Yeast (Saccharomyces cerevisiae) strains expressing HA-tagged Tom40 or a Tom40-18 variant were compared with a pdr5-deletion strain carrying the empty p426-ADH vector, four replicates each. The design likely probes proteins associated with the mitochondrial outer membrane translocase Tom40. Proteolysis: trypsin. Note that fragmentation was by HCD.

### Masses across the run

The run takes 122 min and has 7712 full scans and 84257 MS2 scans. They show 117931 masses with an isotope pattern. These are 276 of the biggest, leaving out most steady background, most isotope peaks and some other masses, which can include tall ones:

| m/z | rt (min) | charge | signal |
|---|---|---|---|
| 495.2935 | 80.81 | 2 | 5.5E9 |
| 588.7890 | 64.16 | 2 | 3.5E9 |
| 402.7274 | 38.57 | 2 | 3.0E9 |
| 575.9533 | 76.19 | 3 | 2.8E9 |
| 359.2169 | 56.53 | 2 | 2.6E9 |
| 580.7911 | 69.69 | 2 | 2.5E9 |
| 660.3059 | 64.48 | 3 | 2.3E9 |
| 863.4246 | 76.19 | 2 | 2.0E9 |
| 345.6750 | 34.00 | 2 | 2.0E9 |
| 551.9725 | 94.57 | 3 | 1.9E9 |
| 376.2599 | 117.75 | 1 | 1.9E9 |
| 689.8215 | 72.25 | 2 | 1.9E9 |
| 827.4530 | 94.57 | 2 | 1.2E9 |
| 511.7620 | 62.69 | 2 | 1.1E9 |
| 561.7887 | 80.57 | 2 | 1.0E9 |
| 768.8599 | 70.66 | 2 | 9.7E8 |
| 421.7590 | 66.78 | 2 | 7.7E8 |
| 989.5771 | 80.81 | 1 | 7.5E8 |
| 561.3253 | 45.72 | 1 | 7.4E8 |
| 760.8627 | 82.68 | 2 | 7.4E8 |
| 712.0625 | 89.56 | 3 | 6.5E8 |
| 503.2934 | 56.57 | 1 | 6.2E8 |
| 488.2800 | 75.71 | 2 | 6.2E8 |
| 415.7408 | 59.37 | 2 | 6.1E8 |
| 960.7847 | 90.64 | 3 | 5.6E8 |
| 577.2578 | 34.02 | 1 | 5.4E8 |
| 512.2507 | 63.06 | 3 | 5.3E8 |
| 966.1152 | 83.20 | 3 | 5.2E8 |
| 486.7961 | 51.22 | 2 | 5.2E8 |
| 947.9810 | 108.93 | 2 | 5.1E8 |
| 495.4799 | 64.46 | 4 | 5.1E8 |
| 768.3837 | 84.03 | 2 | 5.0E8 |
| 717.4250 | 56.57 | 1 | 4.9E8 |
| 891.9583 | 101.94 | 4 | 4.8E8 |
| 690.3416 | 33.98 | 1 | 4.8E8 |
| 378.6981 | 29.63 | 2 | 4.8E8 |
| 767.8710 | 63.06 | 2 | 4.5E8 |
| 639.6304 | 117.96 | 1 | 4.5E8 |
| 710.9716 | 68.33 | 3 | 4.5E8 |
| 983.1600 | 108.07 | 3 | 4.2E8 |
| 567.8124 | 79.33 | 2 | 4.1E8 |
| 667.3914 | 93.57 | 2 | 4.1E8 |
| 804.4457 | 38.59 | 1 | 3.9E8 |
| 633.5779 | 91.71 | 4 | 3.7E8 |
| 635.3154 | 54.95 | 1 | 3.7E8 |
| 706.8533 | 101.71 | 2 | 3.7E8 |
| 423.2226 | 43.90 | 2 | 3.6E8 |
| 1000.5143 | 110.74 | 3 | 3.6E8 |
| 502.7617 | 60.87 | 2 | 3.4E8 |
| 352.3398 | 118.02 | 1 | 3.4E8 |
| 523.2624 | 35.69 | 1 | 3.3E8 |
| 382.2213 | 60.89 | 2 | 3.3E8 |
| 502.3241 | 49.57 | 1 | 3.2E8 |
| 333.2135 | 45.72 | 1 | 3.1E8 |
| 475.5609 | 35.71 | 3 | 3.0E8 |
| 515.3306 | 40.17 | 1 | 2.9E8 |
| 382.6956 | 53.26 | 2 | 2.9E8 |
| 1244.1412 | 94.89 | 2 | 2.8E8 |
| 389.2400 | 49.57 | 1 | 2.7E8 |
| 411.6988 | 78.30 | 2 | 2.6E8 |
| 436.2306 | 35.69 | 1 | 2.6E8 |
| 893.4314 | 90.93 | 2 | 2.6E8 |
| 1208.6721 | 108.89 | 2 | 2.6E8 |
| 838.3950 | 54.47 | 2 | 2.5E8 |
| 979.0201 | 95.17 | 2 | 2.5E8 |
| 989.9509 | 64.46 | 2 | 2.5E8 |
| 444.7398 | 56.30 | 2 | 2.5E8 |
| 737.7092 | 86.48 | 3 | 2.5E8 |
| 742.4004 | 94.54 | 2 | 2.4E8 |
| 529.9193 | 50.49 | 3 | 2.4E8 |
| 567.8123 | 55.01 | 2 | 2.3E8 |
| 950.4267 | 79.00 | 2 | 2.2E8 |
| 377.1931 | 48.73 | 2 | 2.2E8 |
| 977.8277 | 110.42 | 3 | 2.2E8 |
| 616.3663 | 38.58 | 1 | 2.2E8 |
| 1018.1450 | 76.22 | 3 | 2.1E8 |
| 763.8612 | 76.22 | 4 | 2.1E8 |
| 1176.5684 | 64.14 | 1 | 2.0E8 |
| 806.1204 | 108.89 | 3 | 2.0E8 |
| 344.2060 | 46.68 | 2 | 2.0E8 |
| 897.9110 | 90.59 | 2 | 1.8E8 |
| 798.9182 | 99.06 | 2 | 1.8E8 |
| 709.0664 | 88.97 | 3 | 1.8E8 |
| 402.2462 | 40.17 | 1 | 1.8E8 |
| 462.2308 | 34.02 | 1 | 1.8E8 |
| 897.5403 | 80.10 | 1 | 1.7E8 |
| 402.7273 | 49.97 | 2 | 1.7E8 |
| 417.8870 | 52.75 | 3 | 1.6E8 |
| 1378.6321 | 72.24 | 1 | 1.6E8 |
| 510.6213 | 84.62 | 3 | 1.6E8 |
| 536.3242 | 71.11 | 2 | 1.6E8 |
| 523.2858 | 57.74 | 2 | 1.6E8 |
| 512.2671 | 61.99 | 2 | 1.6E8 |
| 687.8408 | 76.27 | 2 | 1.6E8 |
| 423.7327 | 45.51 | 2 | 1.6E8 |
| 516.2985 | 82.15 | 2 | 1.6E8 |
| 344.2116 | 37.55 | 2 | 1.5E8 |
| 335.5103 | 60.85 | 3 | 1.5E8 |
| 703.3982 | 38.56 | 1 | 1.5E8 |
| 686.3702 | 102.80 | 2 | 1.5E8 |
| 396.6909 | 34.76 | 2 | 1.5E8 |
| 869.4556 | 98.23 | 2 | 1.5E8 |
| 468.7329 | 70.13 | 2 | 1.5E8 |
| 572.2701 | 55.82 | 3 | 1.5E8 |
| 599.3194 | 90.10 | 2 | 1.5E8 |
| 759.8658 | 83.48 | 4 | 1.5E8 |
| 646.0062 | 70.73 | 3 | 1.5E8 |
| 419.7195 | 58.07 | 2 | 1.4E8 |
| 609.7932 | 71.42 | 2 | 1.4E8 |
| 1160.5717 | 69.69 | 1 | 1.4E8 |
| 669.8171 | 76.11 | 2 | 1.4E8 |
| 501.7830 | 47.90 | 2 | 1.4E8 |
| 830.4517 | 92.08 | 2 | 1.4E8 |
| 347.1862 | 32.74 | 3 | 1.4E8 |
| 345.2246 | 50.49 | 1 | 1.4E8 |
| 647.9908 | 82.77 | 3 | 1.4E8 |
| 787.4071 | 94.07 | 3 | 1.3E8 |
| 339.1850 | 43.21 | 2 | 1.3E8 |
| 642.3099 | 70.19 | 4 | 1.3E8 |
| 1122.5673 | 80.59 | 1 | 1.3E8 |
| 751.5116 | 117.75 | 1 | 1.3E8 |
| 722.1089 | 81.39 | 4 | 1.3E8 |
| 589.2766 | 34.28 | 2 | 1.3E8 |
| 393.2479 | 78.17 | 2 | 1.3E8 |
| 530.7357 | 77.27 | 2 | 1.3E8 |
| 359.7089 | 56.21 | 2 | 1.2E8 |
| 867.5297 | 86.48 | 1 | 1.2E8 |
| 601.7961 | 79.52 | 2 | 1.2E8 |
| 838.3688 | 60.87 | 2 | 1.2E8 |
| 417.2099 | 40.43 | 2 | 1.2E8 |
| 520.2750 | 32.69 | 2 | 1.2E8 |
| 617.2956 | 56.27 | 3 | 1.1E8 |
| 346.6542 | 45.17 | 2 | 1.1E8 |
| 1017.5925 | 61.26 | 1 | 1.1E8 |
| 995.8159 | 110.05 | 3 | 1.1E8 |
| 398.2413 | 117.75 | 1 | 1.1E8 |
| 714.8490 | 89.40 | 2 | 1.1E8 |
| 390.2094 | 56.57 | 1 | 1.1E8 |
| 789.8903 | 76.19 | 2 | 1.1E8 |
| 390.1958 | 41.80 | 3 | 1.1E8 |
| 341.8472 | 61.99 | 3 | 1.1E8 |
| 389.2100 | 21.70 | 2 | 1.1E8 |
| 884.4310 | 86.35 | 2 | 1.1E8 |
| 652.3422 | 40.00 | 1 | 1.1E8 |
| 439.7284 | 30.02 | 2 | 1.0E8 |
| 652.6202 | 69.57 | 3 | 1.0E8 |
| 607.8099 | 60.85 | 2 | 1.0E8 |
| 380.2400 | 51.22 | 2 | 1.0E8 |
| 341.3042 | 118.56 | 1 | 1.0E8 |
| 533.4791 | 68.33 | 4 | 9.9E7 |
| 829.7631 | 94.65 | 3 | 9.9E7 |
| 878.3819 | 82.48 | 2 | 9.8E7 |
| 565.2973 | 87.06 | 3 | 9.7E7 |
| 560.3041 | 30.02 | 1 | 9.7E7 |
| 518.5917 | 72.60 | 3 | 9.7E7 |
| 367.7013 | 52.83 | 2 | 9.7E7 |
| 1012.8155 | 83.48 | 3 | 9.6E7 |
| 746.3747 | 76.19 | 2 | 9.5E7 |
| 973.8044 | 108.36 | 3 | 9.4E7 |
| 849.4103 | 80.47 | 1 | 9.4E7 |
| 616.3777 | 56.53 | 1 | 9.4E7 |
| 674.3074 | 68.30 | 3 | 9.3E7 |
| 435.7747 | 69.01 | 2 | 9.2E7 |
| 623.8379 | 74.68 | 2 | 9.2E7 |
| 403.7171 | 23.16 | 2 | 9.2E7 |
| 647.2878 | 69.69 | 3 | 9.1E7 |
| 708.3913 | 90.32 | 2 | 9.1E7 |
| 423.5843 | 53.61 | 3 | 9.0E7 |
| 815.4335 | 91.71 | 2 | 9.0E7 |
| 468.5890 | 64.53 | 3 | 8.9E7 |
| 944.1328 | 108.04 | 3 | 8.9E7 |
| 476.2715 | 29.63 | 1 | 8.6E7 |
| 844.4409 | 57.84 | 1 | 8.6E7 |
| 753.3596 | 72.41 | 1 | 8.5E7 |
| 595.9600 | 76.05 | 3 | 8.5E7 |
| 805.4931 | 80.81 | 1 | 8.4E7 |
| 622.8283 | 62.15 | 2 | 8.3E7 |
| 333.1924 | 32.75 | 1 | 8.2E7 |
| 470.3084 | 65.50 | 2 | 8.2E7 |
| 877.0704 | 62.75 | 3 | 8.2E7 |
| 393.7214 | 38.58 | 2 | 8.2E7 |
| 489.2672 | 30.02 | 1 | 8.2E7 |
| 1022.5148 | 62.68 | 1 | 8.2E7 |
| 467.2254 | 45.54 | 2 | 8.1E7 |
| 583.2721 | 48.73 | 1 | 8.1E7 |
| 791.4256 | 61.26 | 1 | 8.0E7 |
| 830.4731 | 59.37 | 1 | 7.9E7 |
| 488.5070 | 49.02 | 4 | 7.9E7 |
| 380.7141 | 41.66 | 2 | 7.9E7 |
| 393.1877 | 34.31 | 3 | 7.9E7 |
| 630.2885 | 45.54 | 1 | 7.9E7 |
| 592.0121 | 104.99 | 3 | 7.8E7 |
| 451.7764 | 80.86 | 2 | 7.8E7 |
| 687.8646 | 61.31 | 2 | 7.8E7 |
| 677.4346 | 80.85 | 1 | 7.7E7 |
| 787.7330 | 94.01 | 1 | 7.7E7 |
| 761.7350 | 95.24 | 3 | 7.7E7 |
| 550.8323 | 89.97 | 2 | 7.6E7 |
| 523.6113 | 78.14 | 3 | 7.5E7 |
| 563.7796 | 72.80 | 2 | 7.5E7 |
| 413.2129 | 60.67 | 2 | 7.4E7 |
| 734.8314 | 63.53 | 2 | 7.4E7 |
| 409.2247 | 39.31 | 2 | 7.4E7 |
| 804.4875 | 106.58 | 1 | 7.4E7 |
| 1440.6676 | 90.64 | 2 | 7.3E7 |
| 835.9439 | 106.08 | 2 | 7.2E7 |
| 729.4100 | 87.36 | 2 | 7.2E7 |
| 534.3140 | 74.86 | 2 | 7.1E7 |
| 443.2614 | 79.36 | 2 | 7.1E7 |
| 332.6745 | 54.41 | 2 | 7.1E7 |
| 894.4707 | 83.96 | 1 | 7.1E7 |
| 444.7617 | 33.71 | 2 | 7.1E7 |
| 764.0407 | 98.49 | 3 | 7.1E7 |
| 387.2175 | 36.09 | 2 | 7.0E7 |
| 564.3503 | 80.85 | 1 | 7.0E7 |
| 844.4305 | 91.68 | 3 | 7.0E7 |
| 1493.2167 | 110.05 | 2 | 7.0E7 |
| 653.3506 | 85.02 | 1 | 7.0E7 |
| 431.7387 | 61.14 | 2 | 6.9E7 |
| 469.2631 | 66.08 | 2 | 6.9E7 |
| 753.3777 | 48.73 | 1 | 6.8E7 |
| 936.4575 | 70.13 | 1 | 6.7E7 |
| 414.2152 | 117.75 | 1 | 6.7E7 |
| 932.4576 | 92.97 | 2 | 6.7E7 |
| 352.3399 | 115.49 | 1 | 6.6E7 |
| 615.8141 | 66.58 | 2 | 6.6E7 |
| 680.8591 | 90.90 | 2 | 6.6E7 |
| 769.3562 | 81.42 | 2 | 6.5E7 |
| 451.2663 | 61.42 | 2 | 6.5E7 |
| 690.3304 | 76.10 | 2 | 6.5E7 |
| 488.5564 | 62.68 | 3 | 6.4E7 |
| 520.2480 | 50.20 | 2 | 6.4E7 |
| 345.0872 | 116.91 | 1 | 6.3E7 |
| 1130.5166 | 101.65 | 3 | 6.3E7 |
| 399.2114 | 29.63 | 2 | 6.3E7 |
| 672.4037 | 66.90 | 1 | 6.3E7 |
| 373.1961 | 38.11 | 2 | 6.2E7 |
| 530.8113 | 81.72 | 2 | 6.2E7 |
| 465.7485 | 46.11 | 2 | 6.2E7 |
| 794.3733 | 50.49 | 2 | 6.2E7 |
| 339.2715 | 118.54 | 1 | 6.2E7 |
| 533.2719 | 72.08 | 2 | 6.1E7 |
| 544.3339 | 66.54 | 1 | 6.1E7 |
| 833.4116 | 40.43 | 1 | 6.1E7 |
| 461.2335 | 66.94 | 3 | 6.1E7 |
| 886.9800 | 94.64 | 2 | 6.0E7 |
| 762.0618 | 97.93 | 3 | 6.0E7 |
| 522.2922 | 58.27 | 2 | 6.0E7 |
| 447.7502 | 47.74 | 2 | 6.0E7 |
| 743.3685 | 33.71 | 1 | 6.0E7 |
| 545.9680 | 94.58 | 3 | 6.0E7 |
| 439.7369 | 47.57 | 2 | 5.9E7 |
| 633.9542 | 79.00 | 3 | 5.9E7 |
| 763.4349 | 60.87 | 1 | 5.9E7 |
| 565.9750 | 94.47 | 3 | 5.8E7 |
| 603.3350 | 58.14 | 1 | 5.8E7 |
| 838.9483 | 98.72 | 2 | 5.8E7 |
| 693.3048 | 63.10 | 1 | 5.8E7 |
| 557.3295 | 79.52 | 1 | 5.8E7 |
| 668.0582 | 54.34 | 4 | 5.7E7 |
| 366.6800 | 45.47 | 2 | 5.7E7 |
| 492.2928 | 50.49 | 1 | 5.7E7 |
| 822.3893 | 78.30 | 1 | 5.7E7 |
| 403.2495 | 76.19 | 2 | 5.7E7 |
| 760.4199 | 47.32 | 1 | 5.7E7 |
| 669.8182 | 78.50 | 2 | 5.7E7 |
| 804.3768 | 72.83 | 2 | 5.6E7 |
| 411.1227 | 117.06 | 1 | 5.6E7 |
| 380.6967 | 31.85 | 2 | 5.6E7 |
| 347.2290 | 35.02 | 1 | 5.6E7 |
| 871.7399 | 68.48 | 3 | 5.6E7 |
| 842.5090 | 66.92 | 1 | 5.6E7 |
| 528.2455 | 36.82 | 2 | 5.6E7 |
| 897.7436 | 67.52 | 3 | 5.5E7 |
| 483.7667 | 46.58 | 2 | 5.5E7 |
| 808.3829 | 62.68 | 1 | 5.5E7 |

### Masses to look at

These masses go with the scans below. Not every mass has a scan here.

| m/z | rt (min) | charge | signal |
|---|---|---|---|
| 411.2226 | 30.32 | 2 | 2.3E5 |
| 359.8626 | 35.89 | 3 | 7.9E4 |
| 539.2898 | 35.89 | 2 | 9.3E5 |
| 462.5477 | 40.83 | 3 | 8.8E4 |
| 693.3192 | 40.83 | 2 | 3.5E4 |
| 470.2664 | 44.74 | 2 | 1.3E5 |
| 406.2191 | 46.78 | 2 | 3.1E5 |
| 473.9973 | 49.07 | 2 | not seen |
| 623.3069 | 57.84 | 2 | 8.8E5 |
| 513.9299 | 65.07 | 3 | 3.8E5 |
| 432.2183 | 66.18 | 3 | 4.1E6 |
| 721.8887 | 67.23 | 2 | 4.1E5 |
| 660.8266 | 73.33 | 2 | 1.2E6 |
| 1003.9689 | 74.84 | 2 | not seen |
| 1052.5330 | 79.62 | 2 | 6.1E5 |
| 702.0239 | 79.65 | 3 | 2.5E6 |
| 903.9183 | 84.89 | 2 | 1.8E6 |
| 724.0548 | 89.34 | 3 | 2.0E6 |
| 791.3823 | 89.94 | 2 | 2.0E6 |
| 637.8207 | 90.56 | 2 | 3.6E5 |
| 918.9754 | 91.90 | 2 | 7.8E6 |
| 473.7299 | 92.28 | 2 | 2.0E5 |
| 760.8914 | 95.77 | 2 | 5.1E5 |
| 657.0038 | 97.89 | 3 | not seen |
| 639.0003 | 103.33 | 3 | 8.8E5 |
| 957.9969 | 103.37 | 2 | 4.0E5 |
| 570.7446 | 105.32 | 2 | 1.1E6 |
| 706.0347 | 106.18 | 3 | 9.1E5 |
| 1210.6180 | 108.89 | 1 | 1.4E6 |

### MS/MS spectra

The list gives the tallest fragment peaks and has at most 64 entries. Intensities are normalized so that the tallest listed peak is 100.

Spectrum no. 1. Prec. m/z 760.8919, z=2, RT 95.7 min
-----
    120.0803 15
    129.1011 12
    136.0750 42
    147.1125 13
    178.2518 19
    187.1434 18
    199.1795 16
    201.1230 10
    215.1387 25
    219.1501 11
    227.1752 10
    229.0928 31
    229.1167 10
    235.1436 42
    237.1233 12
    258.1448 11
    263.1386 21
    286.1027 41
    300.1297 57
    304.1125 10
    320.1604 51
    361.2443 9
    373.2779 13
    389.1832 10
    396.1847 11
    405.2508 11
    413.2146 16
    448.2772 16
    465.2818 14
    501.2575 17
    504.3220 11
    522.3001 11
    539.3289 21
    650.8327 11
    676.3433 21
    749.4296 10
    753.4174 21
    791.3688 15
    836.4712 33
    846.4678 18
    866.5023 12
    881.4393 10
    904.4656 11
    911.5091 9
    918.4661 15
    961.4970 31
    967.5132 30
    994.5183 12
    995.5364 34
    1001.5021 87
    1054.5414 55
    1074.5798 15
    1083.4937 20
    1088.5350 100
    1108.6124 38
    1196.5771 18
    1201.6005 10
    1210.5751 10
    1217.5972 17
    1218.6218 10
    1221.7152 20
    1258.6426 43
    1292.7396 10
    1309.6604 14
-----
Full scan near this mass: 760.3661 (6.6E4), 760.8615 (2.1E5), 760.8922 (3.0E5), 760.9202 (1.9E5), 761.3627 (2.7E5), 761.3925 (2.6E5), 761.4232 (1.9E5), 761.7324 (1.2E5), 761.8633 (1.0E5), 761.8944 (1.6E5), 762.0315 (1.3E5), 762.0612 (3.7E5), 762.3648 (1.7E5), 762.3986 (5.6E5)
Proposed sequence: VYGISPLDFEQPR, near certain
Peak labels:
676.3433 → y5
791.3688 → y6
396.1847 → y6^2
904.4656 → y7
1001.5021 → y8
501.2575 → y8^2
1088.5350 → y9
1201.6005 → y10
1258.6426 → y11
263.1386 → b2
320.1604 → b3
235.1436 → a2
258.1448 → internal GIS
120.0803 → F immonium
136.0750 → Y immonium

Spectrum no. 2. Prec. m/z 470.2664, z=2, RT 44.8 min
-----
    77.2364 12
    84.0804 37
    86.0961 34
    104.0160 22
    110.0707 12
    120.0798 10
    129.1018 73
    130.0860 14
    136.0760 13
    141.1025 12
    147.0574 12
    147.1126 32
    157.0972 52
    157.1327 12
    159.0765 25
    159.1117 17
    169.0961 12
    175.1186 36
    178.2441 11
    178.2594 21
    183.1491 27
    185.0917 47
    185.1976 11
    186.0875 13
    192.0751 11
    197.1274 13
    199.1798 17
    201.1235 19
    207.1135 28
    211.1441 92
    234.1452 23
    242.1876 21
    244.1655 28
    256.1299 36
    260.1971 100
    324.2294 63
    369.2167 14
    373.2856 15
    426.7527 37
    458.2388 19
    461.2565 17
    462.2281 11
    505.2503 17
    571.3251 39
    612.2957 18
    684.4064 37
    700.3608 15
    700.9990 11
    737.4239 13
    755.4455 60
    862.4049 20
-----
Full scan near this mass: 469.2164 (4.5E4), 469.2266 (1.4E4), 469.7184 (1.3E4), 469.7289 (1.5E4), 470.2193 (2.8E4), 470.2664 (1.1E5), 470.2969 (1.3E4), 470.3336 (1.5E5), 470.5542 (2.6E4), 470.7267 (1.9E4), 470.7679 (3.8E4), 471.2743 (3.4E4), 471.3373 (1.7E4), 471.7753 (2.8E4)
Proposed sequence: SPALISHSK, near certain
Peak labels:
147.1126 → y1
234.1452 → y2
458.2388 → y4
571.3251 → y5
684.4064 → y6
755.4455 → y7
426.7527 → y8^2
185.0917 → b2
256.1299 → b3
369.2167 → b4
129.1018 → y1-18
130.0860 → y1-17
737.4239 → y7-18
157.0972 → a2
461.2565 → p-18^2
84.0804 → K-17 immonium
86.0961 → L/I immonium
110.0707 → H immonium

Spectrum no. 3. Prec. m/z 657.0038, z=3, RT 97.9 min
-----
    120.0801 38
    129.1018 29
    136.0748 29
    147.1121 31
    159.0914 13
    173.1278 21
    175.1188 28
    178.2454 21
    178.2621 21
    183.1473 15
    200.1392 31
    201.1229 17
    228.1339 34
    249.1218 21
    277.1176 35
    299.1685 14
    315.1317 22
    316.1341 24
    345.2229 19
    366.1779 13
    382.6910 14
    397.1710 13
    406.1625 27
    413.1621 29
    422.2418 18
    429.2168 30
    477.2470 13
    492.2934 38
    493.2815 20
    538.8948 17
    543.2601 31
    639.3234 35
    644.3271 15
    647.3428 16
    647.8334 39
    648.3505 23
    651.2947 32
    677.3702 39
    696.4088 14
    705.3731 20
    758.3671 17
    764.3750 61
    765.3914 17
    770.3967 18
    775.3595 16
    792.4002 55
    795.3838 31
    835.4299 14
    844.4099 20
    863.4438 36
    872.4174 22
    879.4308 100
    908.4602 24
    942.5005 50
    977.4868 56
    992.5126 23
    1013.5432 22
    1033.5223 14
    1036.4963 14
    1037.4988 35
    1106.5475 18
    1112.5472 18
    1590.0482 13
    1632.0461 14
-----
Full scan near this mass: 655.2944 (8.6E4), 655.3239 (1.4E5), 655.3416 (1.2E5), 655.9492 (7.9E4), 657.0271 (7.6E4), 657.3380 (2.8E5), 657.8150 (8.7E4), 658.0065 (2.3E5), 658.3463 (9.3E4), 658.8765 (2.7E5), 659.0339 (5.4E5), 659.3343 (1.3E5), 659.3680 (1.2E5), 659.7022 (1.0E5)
Proposed sequence: C[+71.0371]PHLEIVNLSDNAFGLR, very likely
Peak labels:
175.1188 → y1
345.2229 → y3
492.2934 → y4
677.3702 → y6
792.4002 → y7
879.4308 → y8
992.5126 → y9
1106.5475 → y10
651.2947 → b5
764.3750 → b6
382.6910 → b6^2
863.4438 → b7
977.4868 → b8
477.2470 → internal PHLE
120.0801 → F immonium

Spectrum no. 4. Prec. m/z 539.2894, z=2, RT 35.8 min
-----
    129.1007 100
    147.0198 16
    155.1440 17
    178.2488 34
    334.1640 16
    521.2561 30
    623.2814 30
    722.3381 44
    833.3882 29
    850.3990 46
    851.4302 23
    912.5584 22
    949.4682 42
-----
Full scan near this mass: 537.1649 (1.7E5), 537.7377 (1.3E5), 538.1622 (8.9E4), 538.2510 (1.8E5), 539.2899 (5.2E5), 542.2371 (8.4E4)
Proposed sequence: KVQVSC[+71.0371]NTK, very likely
Peak labels:
623.2814 → y5
722.3381 → y6
850.3990 → y7
949.4682 → y8
129.1007 → y1-18
833.3882 → y7-17

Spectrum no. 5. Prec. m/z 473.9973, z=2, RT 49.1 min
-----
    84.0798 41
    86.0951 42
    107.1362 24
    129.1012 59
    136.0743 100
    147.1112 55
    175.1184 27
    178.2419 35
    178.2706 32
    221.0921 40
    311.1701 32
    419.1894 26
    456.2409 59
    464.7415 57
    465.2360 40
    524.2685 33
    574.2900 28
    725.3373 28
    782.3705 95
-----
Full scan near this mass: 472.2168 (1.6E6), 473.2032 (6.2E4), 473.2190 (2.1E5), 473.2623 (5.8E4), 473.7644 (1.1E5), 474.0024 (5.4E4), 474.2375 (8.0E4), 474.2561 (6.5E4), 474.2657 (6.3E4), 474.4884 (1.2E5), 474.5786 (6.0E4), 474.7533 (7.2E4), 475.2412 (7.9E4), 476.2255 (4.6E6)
Proposed sequence: not identified

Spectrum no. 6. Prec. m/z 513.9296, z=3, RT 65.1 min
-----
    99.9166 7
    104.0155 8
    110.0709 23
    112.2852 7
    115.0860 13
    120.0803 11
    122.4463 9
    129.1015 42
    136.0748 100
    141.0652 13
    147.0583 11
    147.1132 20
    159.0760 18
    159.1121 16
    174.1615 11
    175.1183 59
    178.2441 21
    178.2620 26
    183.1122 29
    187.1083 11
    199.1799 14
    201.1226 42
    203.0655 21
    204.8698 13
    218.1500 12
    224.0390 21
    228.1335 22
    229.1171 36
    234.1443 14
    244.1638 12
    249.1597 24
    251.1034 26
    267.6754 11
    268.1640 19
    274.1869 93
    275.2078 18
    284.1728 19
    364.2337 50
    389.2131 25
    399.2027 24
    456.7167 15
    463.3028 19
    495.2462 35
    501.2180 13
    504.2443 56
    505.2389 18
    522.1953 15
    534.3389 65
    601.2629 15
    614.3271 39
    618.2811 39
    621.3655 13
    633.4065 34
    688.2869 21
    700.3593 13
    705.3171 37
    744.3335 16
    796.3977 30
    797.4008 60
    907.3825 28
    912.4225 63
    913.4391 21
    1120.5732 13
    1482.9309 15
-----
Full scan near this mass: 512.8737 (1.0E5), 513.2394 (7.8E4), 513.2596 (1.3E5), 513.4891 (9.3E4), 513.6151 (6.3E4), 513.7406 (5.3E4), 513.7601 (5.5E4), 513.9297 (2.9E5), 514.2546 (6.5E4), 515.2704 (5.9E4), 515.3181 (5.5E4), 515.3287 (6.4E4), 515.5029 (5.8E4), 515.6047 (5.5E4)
Proposed sequence: LLHVAVSDSNDDVR, near certain
Peak labels:
175.1183 → y1
274.1869 → y2
389.2131 → y3
504.2443 → y4
618.2811 → y5
705.3171 → y6
907.3825 → y8
364.2337 → b3
463.3028 → b4
534.3389 → b5
267.6754 → b5^2
633.4065 → b6
601.2629 → y5-17
688.2869 → y6-17
199.1799 → a2
110.0709 → H immonium

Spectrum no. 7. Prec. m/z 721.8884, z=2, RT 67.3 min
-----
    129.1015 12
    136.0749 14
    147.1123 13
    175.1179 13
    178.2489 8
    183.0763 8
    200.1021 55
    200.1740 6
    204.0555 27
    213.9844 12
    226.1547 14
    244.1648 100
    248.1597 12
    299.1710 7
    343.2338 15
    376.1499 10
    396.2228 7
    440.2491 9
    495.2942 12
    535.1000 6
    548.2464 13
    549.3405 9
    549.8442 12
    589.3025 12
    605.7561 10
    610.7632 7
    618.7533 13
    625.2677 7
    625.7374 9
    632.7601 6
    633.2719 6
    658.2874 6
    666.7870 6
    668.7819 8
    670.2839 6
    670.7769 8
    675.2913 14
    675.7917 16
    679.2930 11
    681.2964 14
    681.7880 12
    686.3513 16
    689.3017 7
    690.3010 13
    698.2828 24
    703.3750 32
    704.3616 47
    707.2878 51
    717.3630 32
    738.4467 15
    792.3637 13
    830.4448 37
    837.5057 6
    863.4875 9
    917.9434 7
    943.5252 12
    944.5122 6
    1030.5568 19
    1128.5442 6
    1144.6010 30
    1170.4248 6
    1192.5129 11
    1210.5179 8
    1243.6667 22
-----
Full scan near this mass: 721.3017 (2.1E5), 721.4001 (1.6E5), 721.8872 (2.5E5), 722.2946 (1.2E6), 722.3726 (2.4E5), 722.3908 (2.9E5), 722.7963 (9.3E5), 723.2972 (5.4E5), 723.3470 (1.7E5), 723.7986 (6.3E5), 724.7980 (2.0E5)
Proposed sequence: AQVNSLIQQNTAR, near certain
Peak labels:
175.1179 → y1
589.3025 → y5
717.3630 → y6
830.4448 → y7
943.5252 → y8
1030.5568 → y9
1144.6010 → y10
1243.6667 → y11
200.1021 → b2
299.1710 → b3
183.0763 → b2-17

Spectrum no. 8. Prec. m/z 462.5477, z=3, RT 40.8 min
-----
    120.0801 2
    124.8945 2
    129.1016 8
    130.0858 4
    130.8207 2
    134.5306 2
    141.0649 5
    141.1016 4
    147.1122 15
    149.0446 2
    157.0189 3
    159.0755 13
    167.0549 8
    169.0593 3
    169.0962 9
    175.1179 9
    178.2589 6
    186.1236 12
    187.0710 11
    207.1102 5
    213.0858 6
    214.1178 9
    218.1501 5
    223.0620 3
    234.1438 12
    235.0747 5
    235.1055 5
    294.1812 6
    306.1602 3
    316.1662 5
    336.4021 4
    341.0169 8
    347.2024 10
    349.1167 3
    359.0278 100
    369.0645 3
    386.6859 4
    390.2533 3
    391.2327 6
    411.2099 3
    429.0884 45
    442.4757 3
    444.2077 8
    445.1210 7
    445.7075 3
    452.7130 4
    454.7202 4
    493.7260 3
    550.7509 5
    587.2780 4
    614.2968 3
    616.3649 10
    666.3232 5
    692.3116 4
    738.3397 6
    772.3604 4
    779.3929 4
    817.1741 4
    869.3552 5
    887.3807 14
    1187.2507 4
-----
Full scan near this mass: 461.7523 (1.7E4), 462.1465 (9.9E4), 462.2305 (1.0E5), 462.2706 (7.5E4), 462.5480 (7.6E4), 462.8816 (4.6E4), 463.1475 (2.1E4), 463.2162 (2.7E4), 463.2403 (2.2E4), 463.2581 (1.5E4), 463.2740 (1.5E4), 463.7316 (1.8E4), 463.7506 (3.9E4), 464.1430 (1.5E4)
Proposed sequence: DAVNVN[Deamidated]GQHSESK, near certain
Peak labels:
147.1122 → y1
234.1438 → y2
587.2780 → y5
772.3604 → y7
386.6859 → y7^2
887.3807 → y8
493.7260 → y9^2
550.7509 → y10^2
187.0710 → b2
129.1016 → y1-18
130.0858 → y1-17
169.0593 → b2-18
159.0755 → a2

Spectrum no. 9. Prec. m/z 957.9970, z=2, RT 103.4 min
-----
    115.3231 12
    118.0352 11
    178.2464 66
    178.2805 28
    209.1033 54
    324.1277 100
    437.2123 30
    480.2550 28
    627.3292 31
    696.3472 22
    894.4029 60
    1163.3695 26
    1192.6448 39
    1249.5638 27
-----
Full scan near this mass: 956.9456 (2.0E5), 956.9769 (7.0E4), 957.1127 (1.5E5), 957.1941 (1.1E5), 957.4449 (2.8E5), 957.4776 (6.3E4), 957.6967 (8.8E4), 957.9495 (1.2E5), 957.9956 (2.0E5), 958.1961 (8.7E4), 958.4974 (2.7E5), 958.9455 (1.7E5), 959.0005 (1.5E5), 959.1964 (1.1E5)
Proposed sequence: AHDIATNPNAAIVFFWK, very likely
Peak labels:
480.2550 → y3
627.3292 → y4
1192.6448 → y10
209.1033 → b2
324.1277 → b3
437.2123 → b4

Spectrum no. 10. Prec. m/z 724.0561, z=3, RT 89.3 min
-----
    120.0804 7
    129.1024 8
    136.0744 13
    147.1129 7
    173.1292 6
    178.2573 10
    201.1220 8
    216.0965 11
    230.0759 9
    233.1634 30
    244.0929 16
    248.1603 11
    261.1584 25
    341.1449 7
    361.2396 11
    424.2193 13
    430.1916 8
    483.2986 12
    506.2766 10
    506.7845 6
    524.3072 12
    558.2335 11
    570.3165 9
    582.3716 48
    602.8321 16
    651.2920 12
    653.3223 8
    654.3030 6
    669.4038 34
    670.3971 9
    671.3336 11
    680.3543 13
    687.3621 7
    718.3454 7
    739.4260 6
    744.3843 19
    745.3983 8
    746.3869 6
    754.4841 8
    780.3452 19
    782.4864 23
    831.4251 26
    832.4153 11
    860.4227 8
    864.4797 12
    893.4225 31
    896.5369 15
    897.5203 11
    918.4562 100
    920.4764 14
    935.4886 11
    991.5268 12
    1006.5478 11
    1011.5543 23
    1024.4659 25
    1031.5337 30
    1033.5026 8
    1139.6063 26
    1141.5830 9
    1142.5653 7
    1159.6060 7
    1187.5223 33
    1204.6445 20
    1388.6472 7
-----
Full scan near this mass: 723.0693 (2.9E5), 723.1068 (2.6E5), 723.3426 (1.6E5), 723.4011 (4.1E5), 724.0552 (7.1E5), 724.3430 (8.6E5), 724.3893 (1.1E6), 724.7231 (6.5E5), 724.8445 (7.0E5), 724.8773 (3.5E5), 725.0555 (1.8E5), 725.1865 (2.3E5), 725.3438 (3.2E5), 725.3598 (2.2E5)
Proposed sequence: GRGVLVSLNDQISSGYYITK, near certain
Peak labels:
147.1129 → y1
248.1603 → y2
361.2396 → y3
524.3072 → y4
687.3621 → y5
744.3843 → y6
831.4251 → y7
918.4562 → y8
1031.5337 → y9
1159.6060 → y10
1388.6472 → y12
483.2986 → b5
582.3716 → b6
669.4038 → b7
782.4864 → b8
896.5369 → b9
1011.5543 → b10
506.2766 → b10^2
1139.6063 → b11
570.3165 → b11^2
129.1024 → y1-18
1141.5830 → y10-18
1142.5653 → y10-17
173.1292 → internal SL-28
201.1220 → internal SL
216.0965 → internal DQ-28
230.0759 → internal ND
244.0929 → internal DQ
430.1916 → internal SLND
136.0744 → Y immonium
Another precursor seems to contribute: LFYMLESNESSK, 2+, precursor 724.34. Ions: b2 261.1584, b3 424.2193, y6 651.2920, y8 893.4225, y9 1024.4659, y10 1187.5223

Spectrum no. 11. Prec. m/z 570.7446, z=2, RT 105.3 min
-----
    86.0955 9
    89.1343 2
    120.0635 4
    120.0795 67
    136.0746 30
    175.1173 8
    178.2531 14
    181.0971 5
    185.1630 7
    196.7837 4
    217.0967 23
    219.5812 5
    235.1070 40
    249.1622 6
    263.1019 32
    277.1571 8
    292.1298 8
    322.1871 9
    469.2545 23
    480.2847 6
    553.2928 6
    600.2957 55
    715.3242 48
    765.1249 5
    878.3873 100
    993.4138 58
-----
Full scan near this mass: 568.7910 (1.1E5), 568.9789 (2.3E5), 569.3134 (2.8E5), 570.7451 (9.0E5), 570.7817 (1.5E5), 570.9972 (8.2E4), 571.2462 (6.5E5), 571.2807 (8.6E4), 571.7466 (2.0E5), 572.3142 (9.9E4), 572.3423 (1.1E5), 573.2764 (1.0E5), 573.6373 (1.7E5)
Proposed sequence: FDYDMFFR, near certain
Peak labels:
175.1173 → y1
322.1871 → y2
469.2545 → y3
600.2957 → y4
715.3242 → y5
878.3873 → y6
993.4138 → y7
263.1019 → b2
235.1070 → a2
120.0795 → F immonium
136.0746 → Y immonium

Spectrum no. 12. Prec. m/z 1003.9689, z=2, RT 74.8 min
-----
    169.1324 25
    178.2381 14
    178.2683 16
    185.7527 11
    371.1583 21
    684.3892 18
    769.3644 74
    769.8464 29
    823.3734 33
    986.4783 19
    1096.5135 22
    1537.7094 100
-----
Proposed sequence: DASPVPSEQSSVSSAMSNVK, toss-up
Peak labels:
1096.5135 → y11
1537.7094 → y15
769.3644 → y15^2
371.1583 → b4

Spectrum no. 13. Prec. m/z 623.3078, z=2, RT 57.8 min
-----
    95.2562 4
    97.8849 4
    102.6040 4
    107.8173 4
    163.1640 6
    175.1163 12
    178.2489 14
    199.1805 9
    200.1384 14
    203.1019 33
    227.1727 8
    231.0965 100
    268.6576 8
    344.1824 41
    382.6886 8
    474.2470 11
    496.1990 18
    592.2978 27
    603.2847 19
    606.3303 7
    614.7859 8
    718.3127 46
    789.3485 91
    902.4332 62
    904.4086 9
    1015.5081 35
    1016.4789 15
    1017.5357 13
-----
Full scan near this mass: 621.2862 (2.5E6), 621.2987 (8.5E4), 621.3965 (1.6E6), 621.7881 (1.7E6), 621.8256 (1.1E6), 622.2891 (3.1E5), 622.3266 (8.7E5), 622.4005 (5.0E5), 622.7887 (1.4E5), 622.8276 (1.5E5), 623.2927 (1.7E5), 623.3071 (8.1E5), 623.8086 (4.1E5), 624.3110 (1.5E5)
Proposed sequence: TEILAN[Deamidated]EQGNR, near certain
Peak labels:
175.1163 → y1
474.2470 → y4
603.2847 → y5
718.3127 → y6
789.3485 → y7
902.4332 → y8
1015.5081 → y9
231.0965 → b2
344.1824 → b3
203.1019 → a2
614.7859 → p-17^2

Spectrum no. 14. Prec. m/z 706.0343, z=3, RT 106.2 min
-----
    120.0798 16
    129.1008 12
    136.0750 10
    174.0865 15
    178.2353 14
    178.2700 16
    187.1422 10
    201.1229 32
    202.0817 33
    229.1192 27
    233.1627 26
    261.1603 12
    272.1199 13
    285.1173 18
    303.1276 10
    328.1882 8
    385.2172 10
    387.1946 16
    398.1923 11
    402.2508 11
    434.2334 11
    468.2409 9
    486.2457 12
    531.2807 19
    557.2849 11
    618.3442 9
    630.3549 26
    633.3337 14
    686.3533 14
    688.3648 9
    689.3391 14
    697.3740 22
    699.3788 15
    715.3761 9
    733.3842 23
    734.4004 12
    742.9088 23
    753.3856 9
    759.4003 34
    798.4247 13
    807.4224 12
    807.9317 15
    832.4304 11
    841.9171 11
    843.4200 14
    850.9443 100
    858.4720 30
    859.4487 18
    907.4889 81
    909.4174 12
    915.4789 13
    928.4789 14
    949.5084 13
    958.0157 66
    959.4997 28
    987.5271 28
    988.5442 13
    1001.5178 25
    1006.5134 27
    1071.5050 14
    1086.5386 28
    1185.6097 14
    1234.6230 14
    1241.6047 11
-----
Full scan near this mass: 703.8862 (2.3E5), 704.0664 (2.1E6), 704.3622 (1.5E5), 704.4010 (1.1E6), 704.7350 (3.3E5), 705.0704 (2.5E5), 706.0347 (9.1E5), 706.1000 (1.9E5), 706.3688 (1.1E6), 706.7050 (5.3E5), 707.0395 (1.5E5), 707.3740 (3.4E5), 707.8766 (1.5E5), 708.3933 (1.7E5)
Proposed sequence: NSTLSEIRDIEVEVENLR, near certain
Peak labels:
402.2508 → y3
531.2807 → y4
630.3549 → y5
759.4003 → y6
858.4720 → y7
987.5271 → y8
686.3533 → y11^2
742.9088 → y12^2
807.4224 → y13^2
850.9443 → y14^2
907.4889 → y15^2
958.0157 → y16^2
1001.5178 → y17^2
202.0817 → b2
303.1276 → b3
385.2172 → y3-17
734.4004 → y12-17^2
798.4247 → y13-18^2
949.5084 → y16-17^2
285.1173 → b3-18
1241.6047 → b11-17
174.0865 → a2
201.1229 → internal LS
229.1192 → internal DI
328.1882 → internal VEV

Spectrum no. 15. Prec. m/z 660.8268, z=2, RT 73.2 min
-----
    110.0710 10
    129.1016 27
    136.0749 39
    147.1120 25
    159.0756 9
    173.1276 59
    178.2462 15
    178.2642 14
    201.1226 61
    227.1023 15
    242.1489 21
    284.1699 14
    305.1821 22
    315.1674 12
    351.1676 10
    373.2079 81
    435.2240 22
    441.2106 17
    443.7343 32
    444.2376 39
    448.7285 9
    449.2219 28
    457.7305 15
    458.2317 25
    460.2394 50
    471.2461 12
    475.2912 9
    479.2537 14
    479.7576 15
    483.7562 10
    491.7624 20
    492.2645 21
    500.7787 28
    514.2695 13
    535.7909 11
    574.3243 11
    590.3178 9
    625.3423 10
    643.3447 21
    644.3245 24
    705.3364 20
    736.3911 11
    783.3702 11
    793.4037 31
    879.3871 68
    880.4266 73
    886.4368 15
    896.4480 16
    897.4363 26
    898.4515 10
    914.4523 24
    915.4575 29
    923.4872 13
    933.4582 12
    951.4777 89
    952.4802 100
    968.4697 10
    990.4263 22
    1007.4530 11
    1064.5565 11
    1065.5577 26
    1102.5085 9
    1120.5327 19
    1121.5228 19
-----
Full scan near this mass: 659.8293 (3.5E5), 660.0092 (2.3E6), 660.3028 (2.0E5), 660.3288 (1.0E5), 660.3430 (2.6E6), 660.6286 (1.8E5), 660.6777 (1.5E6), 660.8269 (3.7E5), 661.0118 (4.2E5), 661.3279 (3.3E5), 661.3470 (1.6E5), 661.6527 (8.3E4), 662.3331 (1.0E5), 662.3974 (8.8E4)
Proposed sequence: SLLQC[+71.0371]DDGITGK, very likely
Peak labels:
147.1120 → y1
305.1821 → y3
475.2912 → y5
590.3178 → y6
705.3364 → y7
879.3871 → y8
1007.4530 → y9
1120.5327 → y10
201.1226 → b2
129.1016 → y1-18
990.4263 → y9-17
1102.5085 → y10-18
173.1276 → a2

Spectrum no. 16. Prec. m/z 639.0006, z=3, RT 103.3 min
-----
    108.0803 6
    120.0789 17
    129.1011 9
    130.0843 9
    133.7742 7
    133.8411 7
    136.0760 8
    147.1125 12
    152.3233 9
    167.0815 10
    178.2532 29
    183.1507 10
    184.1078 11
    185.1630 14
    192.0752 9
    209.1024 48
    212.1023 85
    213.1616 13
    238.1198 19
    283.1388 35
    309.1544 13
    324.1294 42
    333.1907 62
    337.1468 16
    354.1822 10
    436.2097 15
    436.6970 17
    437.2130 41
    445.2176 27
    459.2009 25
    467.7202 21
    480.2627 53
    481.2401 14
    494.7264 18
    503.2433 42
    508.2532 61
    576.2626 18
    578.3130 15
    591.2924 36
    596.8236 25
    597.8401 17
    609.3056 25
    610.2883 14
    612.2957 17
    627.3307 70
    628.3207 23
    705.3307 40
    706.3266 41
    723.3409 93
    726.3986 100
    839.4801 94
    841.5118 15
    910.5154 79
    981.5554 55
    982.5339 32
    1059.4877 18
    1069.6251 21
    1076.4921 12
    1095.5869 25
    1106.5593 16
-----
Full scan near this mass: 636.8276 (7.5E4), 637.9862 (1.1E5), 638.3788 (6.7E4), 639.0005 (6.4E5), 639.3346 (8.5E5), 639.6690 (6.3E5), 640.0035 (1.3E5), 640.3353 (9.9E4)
The same neutral mass as scan 9, at another charge and at about the same time. Shared peaks include that scan's b2, b3, b4, y3 and y4.
Proposed sequence: AHDIATNPNAAIVFFWK, near certain
Peak labels:
147.1125 → y1
333.1907 → y2
480.2627 → y3
627.3307 → y4
726.3986 → y5
839.4801 → y6
910.5154 → y7
981.5554 → y8
1095.5869 → y9
596.8236 → y10^2
209.1024 → b2
324.1294 → b3
437.2130 → b4
508.2532 → b5
609.3056 → b6
723.3409 → b7
467.7202 → b9^2
503.2433 → b10^2
1076.4921 → b11
129.1011 → y1-18
130.0843 → y1-17
591.2924 → b6-18
705.3307 → b7-18
459.2009 → b9-17^2
494.7264 → b10-17^2
1059.4877 → b11-17
184.1078 → internal NP-28
212.1023 → internal NP
283.1388 → internal PNA
120.0789 → F immonium

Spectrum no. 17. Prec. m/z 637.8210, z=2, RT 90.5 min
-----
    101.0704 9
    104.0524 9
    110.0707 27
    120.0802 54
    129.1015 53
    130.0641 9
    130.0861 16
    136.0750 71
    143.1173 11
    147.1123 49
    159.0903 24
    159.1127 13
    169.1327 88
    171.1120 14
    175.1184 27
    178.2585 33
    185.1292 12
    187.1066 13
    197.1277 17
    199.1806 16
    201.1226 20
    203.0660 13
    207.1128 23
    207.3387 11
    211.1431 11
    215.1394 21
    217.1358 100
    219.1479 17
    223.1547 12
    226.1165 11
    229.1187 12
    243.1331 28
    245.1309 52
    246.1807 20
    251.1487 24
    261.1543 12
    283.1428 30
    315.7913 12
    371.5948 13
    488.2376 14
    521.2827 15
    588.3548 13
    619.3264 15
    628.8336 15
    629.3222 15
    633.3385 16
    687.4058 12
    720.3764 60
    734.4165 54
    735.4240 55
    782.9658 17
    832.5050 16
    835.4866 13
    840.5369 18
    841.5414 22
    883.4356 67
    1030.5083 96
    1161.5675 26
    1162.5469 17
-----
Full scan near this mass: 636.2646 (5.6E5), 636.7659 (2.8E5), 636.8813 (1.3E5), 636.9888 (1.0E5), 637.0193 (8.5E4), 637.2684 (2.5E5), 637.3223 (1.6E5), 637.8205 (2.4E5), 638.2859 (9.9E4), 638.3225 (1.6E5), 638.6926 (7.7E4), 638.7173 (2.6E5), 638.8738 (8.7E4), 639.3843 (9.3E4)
Proposed sequence: LMFYTIETEK, near certain
Peak labels:
147.1123 → y1
619.3264 → y5
720.3764 → y6
883.4356 → y7
1030.5083 → y8
245.1309 → b2
129.1015 → y1-18
130.0861 → y1-17
488.2376 → y4-18
217.1358 → a2
104.0524 → M immonium
120.0802 → F immonium
136.0750 → Y immonium

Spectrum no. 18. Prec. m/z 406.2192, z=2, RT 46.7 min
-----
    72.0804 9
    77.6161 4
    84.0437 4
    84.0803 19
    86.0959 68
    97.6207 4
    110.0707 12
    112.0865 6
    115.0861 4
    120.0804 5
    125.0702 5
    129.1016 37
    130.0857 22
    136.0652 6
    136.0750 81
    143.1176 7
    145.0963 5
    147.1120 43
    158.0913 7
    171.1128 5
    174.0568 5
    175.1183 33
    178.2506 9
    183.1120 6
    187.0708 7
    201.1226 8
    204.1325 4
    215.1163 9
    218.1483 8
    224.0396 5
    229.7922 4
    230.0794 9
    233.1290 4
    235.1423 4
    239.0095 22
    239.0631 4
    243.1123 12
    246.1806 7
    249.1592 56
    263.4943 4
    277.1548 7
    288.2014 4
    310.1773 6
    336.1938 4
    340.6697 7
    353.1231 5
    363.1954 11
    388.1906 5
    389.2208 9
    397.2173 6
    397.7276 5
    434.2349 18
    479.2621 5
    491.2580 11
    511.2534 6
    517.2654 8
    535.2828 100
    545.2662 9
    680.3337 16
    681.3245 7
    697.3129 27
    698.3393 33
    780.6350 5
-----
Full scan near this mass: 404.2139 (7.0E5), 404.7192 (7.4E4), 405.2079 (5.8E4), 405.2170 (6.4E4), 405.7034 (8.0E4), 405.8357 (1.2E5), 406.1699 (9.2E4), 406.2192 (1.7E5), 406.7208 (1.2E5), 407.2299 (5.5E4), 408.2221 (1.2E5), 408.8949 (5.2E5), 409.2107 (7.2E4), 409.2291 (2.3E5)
Proposed sequence: LYTATSR, very likely
Peak labels:
175.1183 → y1
363.1954 → y3
434.2349 → y4
535.2828 → y5
698.3393 → y6
277.1548 → b2
158.0913 → y1-17
517.2654 → y5-18
680.3337 → y6-18
681.3245 → y6-17
340.6697 → y6-18^2
249.1592 → a2
397.2173 → p-18^2
86.0959 → L/I immonium
112.0865 → R-17 immonium
136.0750 → Y immonium

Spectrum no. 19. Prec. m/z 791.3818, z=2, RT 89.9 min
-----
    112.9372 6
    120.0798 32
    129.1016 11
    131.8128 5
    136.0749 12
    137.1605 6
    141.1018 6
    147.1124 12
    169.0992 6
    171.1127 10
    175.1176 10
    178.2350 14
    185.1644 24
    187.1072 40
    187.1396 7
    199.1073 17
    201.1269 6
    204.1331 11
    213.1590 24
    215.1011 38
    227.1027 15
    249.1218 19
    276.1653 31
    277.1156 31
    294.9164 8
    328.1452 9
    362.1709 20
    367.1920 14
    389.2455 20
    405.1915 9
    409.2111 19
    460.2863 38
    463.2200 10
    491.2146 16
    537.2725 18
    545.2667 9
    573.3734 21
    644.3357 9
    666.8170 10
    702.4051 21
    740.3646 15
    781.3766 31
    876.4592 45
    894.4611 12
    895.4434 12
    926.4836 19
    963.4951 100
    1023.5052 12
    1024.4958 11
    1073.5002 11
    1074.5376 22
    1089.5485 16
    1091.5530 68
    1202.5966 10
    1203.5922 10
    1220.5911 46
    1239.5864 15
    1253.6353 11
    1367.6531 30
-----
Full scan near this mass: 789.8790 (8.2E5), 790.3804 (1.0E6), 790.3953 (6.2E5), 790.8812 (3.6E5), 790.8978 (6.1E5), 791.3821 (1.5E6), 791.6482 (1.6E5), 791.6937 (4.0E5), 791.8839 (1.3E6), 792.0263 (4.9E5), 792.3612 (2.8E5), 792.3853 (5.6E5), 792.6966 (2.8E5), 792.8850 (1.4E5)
Proposed sequence: DVFEQSC[+71.0371]ELALTR, very likely
Peak labels:
175.1176 → y1
276.1653 → y2
389.2455 → y3
460.2863 → y4
573.3734 → y5
702.4051 → y6
876.4592 → y7
963.4951 → y8
1091.5530 → y9
1220.5911 → y10
1367.6531 → y11
215.1011 → b2
362.1709 → b3
491.2146 → b4
1074.5376 → y9-17
537.2725 → y9-18^2
1202.5966 → y10-18
187.1072 → a2
463.2200 → a4
249.1218 → internal FE-28
277.1156 → internal FE
120.0798 → F immonium
1203.5922 → y10-18 isotope

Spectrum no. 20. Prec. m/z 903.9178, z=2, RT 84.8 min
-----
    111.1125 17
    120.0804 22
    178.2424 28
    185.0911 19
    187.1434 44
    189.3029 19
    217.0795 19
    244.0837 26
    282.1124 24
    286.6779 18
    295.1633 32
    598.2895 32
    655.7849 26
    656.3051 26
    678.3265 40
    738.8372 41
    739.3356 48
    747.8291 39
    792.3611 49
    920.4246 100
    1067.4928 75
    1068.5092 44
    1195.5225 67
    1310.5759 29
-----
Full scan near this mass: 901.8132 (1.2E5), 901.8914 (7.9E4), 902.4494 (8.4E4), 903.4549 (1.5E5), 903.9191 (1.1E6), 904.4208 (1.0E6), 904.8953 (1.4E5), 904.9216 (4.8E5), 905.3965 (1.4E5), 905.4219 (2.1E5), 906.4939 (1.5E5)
Proposed sequence: DPQSHLNQFQDTTIY, near certain
Peak labels:
295.1633 → y2
678.3265 → b6
792.3611 → b7
920.4246 → b8
1067.4928 → b9
598.2895 → b10^2
1310.5759 → b11
655.7849 → b11^2
747.8291 → b13-18^2
185.0911 → a2
120.0804 → F immonium

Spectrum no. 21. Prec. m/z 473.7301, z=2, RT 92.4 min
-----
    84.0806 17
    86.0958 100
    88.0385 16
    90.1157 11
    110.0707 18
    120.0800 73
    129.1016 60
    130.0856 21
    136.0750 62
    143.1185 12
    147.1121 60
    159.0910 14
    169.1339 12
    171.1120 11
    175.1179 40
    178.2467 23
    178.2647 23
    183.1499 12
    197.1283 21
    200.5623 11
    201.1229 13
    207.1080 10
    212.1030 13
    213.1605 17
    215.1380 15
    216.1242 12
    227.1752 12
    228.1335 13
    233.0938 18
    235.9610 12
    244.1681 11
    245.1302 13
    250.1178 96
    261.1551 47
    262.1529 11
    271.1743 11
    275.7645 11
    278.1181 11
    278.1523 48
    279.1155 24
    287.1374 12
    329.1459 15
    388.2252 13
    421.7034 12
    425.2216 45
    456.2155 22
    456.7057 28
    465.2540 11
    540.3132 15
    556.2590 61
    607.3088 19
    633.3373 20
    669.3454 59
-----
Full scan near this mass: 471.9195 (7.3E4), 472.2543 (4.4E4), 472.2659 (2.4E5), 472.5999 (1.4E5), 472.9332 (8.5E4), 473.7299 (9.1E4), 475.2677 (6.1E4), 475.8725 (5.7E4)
Proposed sequence: NYLMFMK, near certain
Peak labels:
147.1121 → y1
278.1523 → y2
425.2216 → y3
556.2590 → y4
669.3454 → y5
278.1181 → b2
129.1016 → y1-18
130.0856 → y1-17
250.1178 → a2
245.1302 → internal LM
279.1155 → internal MF
84.0806 → K-17 immonium
86.0958 → L/I immonium
120.0800 → F immonium
136.0750 → Y immonium

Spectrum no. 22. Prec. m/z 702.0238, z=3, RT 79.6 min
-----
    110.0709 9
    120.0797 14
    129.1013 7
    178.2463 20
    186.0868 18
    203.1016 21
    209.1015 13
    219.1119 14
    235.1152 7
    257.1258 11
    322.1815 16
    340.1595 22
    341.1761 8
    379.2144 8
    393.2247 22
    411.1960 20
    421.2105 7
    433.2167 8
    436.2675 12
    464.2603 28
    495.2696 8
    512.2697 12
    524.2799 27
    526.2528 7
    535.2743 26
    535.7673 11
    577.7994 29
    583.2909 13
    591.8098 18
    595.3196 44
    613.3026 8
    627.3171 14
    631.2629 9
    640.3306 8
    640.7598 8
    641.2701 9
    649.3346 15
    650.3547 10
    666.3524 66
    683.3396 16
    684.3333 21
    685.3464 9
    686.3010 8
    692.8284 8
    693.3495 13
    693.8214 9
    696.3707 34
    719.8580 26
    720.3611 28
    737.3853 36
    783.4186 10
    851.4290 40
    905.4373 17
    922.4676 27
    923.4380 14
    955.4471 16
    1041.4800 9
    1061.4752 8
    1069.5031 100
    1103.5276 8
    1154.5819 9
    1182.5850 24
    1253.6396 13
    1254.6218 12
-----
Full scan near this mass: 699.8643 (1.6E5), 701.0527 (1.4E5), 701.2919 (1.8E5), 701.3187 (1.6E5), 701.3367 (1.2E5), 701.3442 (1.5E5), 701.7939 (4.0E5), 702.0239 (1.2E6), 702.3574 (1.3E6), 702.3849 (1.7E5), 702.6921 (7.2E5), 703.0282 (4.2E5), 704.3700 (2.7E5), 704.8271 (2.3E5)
Proposed sequence: FAVQHISGDGGLANAAAIAHPS, near certain
Peak labels:
203.1016 → y2
340.1595 → y3
411.1960 → y4
524.2799 → y5
595.3196 → y6
666.3524 → y7
737.3853 → y8
851.4290 → y9
922.4676 → y10
219.1119 → b2
583.2909 → b5
696.3707 → b6
783.4186 → b7
955.4471 → b9
1069.5031 → b11
1182.5850 → b12
591.8098 → b12^2
1253.6396 → b13
627.3171 → b13^2
684.3333 → b14^2
719.8580 → b15^2
905.4373 → y10-17
526.2528 → b11-18^2
1154.5819 → a12
186.0868 → internal AN
209.1015 → internal AH
393.2247 → internal AIAH
110.0709 → H immonium
120.0797 → F immonium
720.3611 → b15^2 isotope

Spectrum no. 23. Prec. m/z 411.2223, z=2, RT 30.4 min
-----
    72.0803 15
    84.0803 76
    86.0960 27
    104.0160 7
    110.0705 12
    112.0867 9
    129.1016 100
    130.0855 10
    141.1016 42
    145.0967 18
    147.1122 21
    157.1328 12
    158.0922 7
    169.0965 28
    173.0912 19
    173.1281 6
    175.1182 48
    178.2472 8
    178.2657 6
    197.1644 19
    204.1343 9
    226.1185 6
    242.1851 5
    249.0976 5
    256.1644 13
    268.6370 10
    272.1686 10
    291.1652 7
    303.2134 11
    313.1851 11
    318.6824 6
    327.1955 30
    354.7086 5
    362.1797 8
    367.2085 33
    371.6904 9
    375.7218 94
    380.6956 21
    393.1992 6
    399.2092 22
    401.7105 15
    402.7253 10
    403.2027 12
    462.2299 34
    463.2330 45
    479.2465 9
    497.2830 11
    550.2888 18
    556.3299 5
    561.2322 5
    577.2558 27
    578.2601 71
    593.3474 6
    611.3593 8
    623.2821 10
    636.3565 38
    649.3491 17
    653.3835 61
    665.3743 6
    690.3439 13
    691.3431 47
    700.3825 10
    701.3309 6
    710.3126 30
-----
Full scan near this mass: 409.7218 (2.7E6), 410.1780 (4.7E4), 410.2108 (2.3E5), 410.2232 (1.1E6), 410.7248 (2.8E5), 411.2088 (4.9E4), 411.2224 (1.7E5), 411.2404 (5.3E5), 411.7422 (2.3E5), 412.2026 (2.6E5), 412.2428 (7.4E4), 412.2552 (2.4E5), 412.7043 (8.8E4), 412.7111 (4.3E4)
Proposed sequence: TAVASTSGK, very likely
Peak labels:
147.1122 → y1
204.1343 → y2
291.1652 → y3
479.2465 → y5
649.3491 → y7
173.0912 → b2
129.1016 → y1-18
130.0855 → y1-17
145.0967 → a2
72.0803 → V immonium
84.0803 → K-17 immonium

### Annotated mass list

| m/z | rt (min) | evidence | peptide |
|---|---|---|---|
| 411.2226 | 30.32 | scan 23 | TAVASTSGK |
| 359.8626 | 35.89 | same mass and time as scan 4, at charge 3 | KVQVSC[+71.0371]NTK |
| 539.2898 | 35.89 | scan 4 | KVQVSC[+71.0371]NTK |
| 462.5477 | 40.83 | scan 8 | DAVNVN[Deamidated]GQHSESK |
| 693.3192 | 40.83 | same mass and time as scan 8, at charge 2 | DAVNVN[Deamidated]GQHSESK |
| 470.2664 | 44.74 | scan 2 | SPALISHSK |
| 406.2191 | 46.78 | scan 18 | LYTATSR |
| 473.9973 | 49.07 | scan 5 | unknown |
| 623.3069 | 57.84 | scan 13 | TEILAN[Deamidated]EQGNR |
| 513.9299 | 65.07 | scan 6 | LLHVAVSDSNDDVR |
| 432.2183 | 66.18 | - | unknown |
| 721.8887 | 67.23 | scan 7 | AQVNSLIQQNTAR |
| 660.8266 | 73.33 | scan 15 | SLLQC[+71.0371]DDGITGK |
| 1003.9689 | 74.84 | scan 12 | DASPVPSEQSSVSSAMSNVK (uncertain) |
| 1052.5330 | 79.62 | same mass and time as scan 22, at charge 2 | FAVQHISGDGGLANAAAIAHPS |
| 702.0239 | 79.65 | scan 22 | FAVQHISGDGGLANAAAIAHPS |
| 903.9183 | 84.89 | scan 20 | DPQSHLNQFQDTTIY |
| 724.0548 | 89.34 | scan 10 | GRGVLVSLNDQISSGYYITK |
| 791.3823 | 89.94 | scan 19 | DVFEQSC[+71.0371]ELALTR |
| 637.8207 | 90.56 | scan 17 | LMFYTIETEK |
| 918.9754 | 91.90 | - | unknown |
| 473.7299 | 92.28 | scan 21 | NYLMFMK |
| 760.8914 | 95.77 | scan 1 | VYGISPLDFEQPR |
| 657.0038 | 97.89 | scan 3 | C[+71.0371]PHLEIVNLSDNAFGLR |
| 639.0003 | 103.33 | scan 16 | AHDIATNPNAAIVFFWK |
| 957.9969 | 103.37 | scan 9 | AHDIATNPNAAIVFFWK |
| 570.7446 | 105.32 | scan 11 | FDYDMFFR |
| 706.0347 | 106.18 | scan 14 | NSTLSEIRDIEVEVENLR |
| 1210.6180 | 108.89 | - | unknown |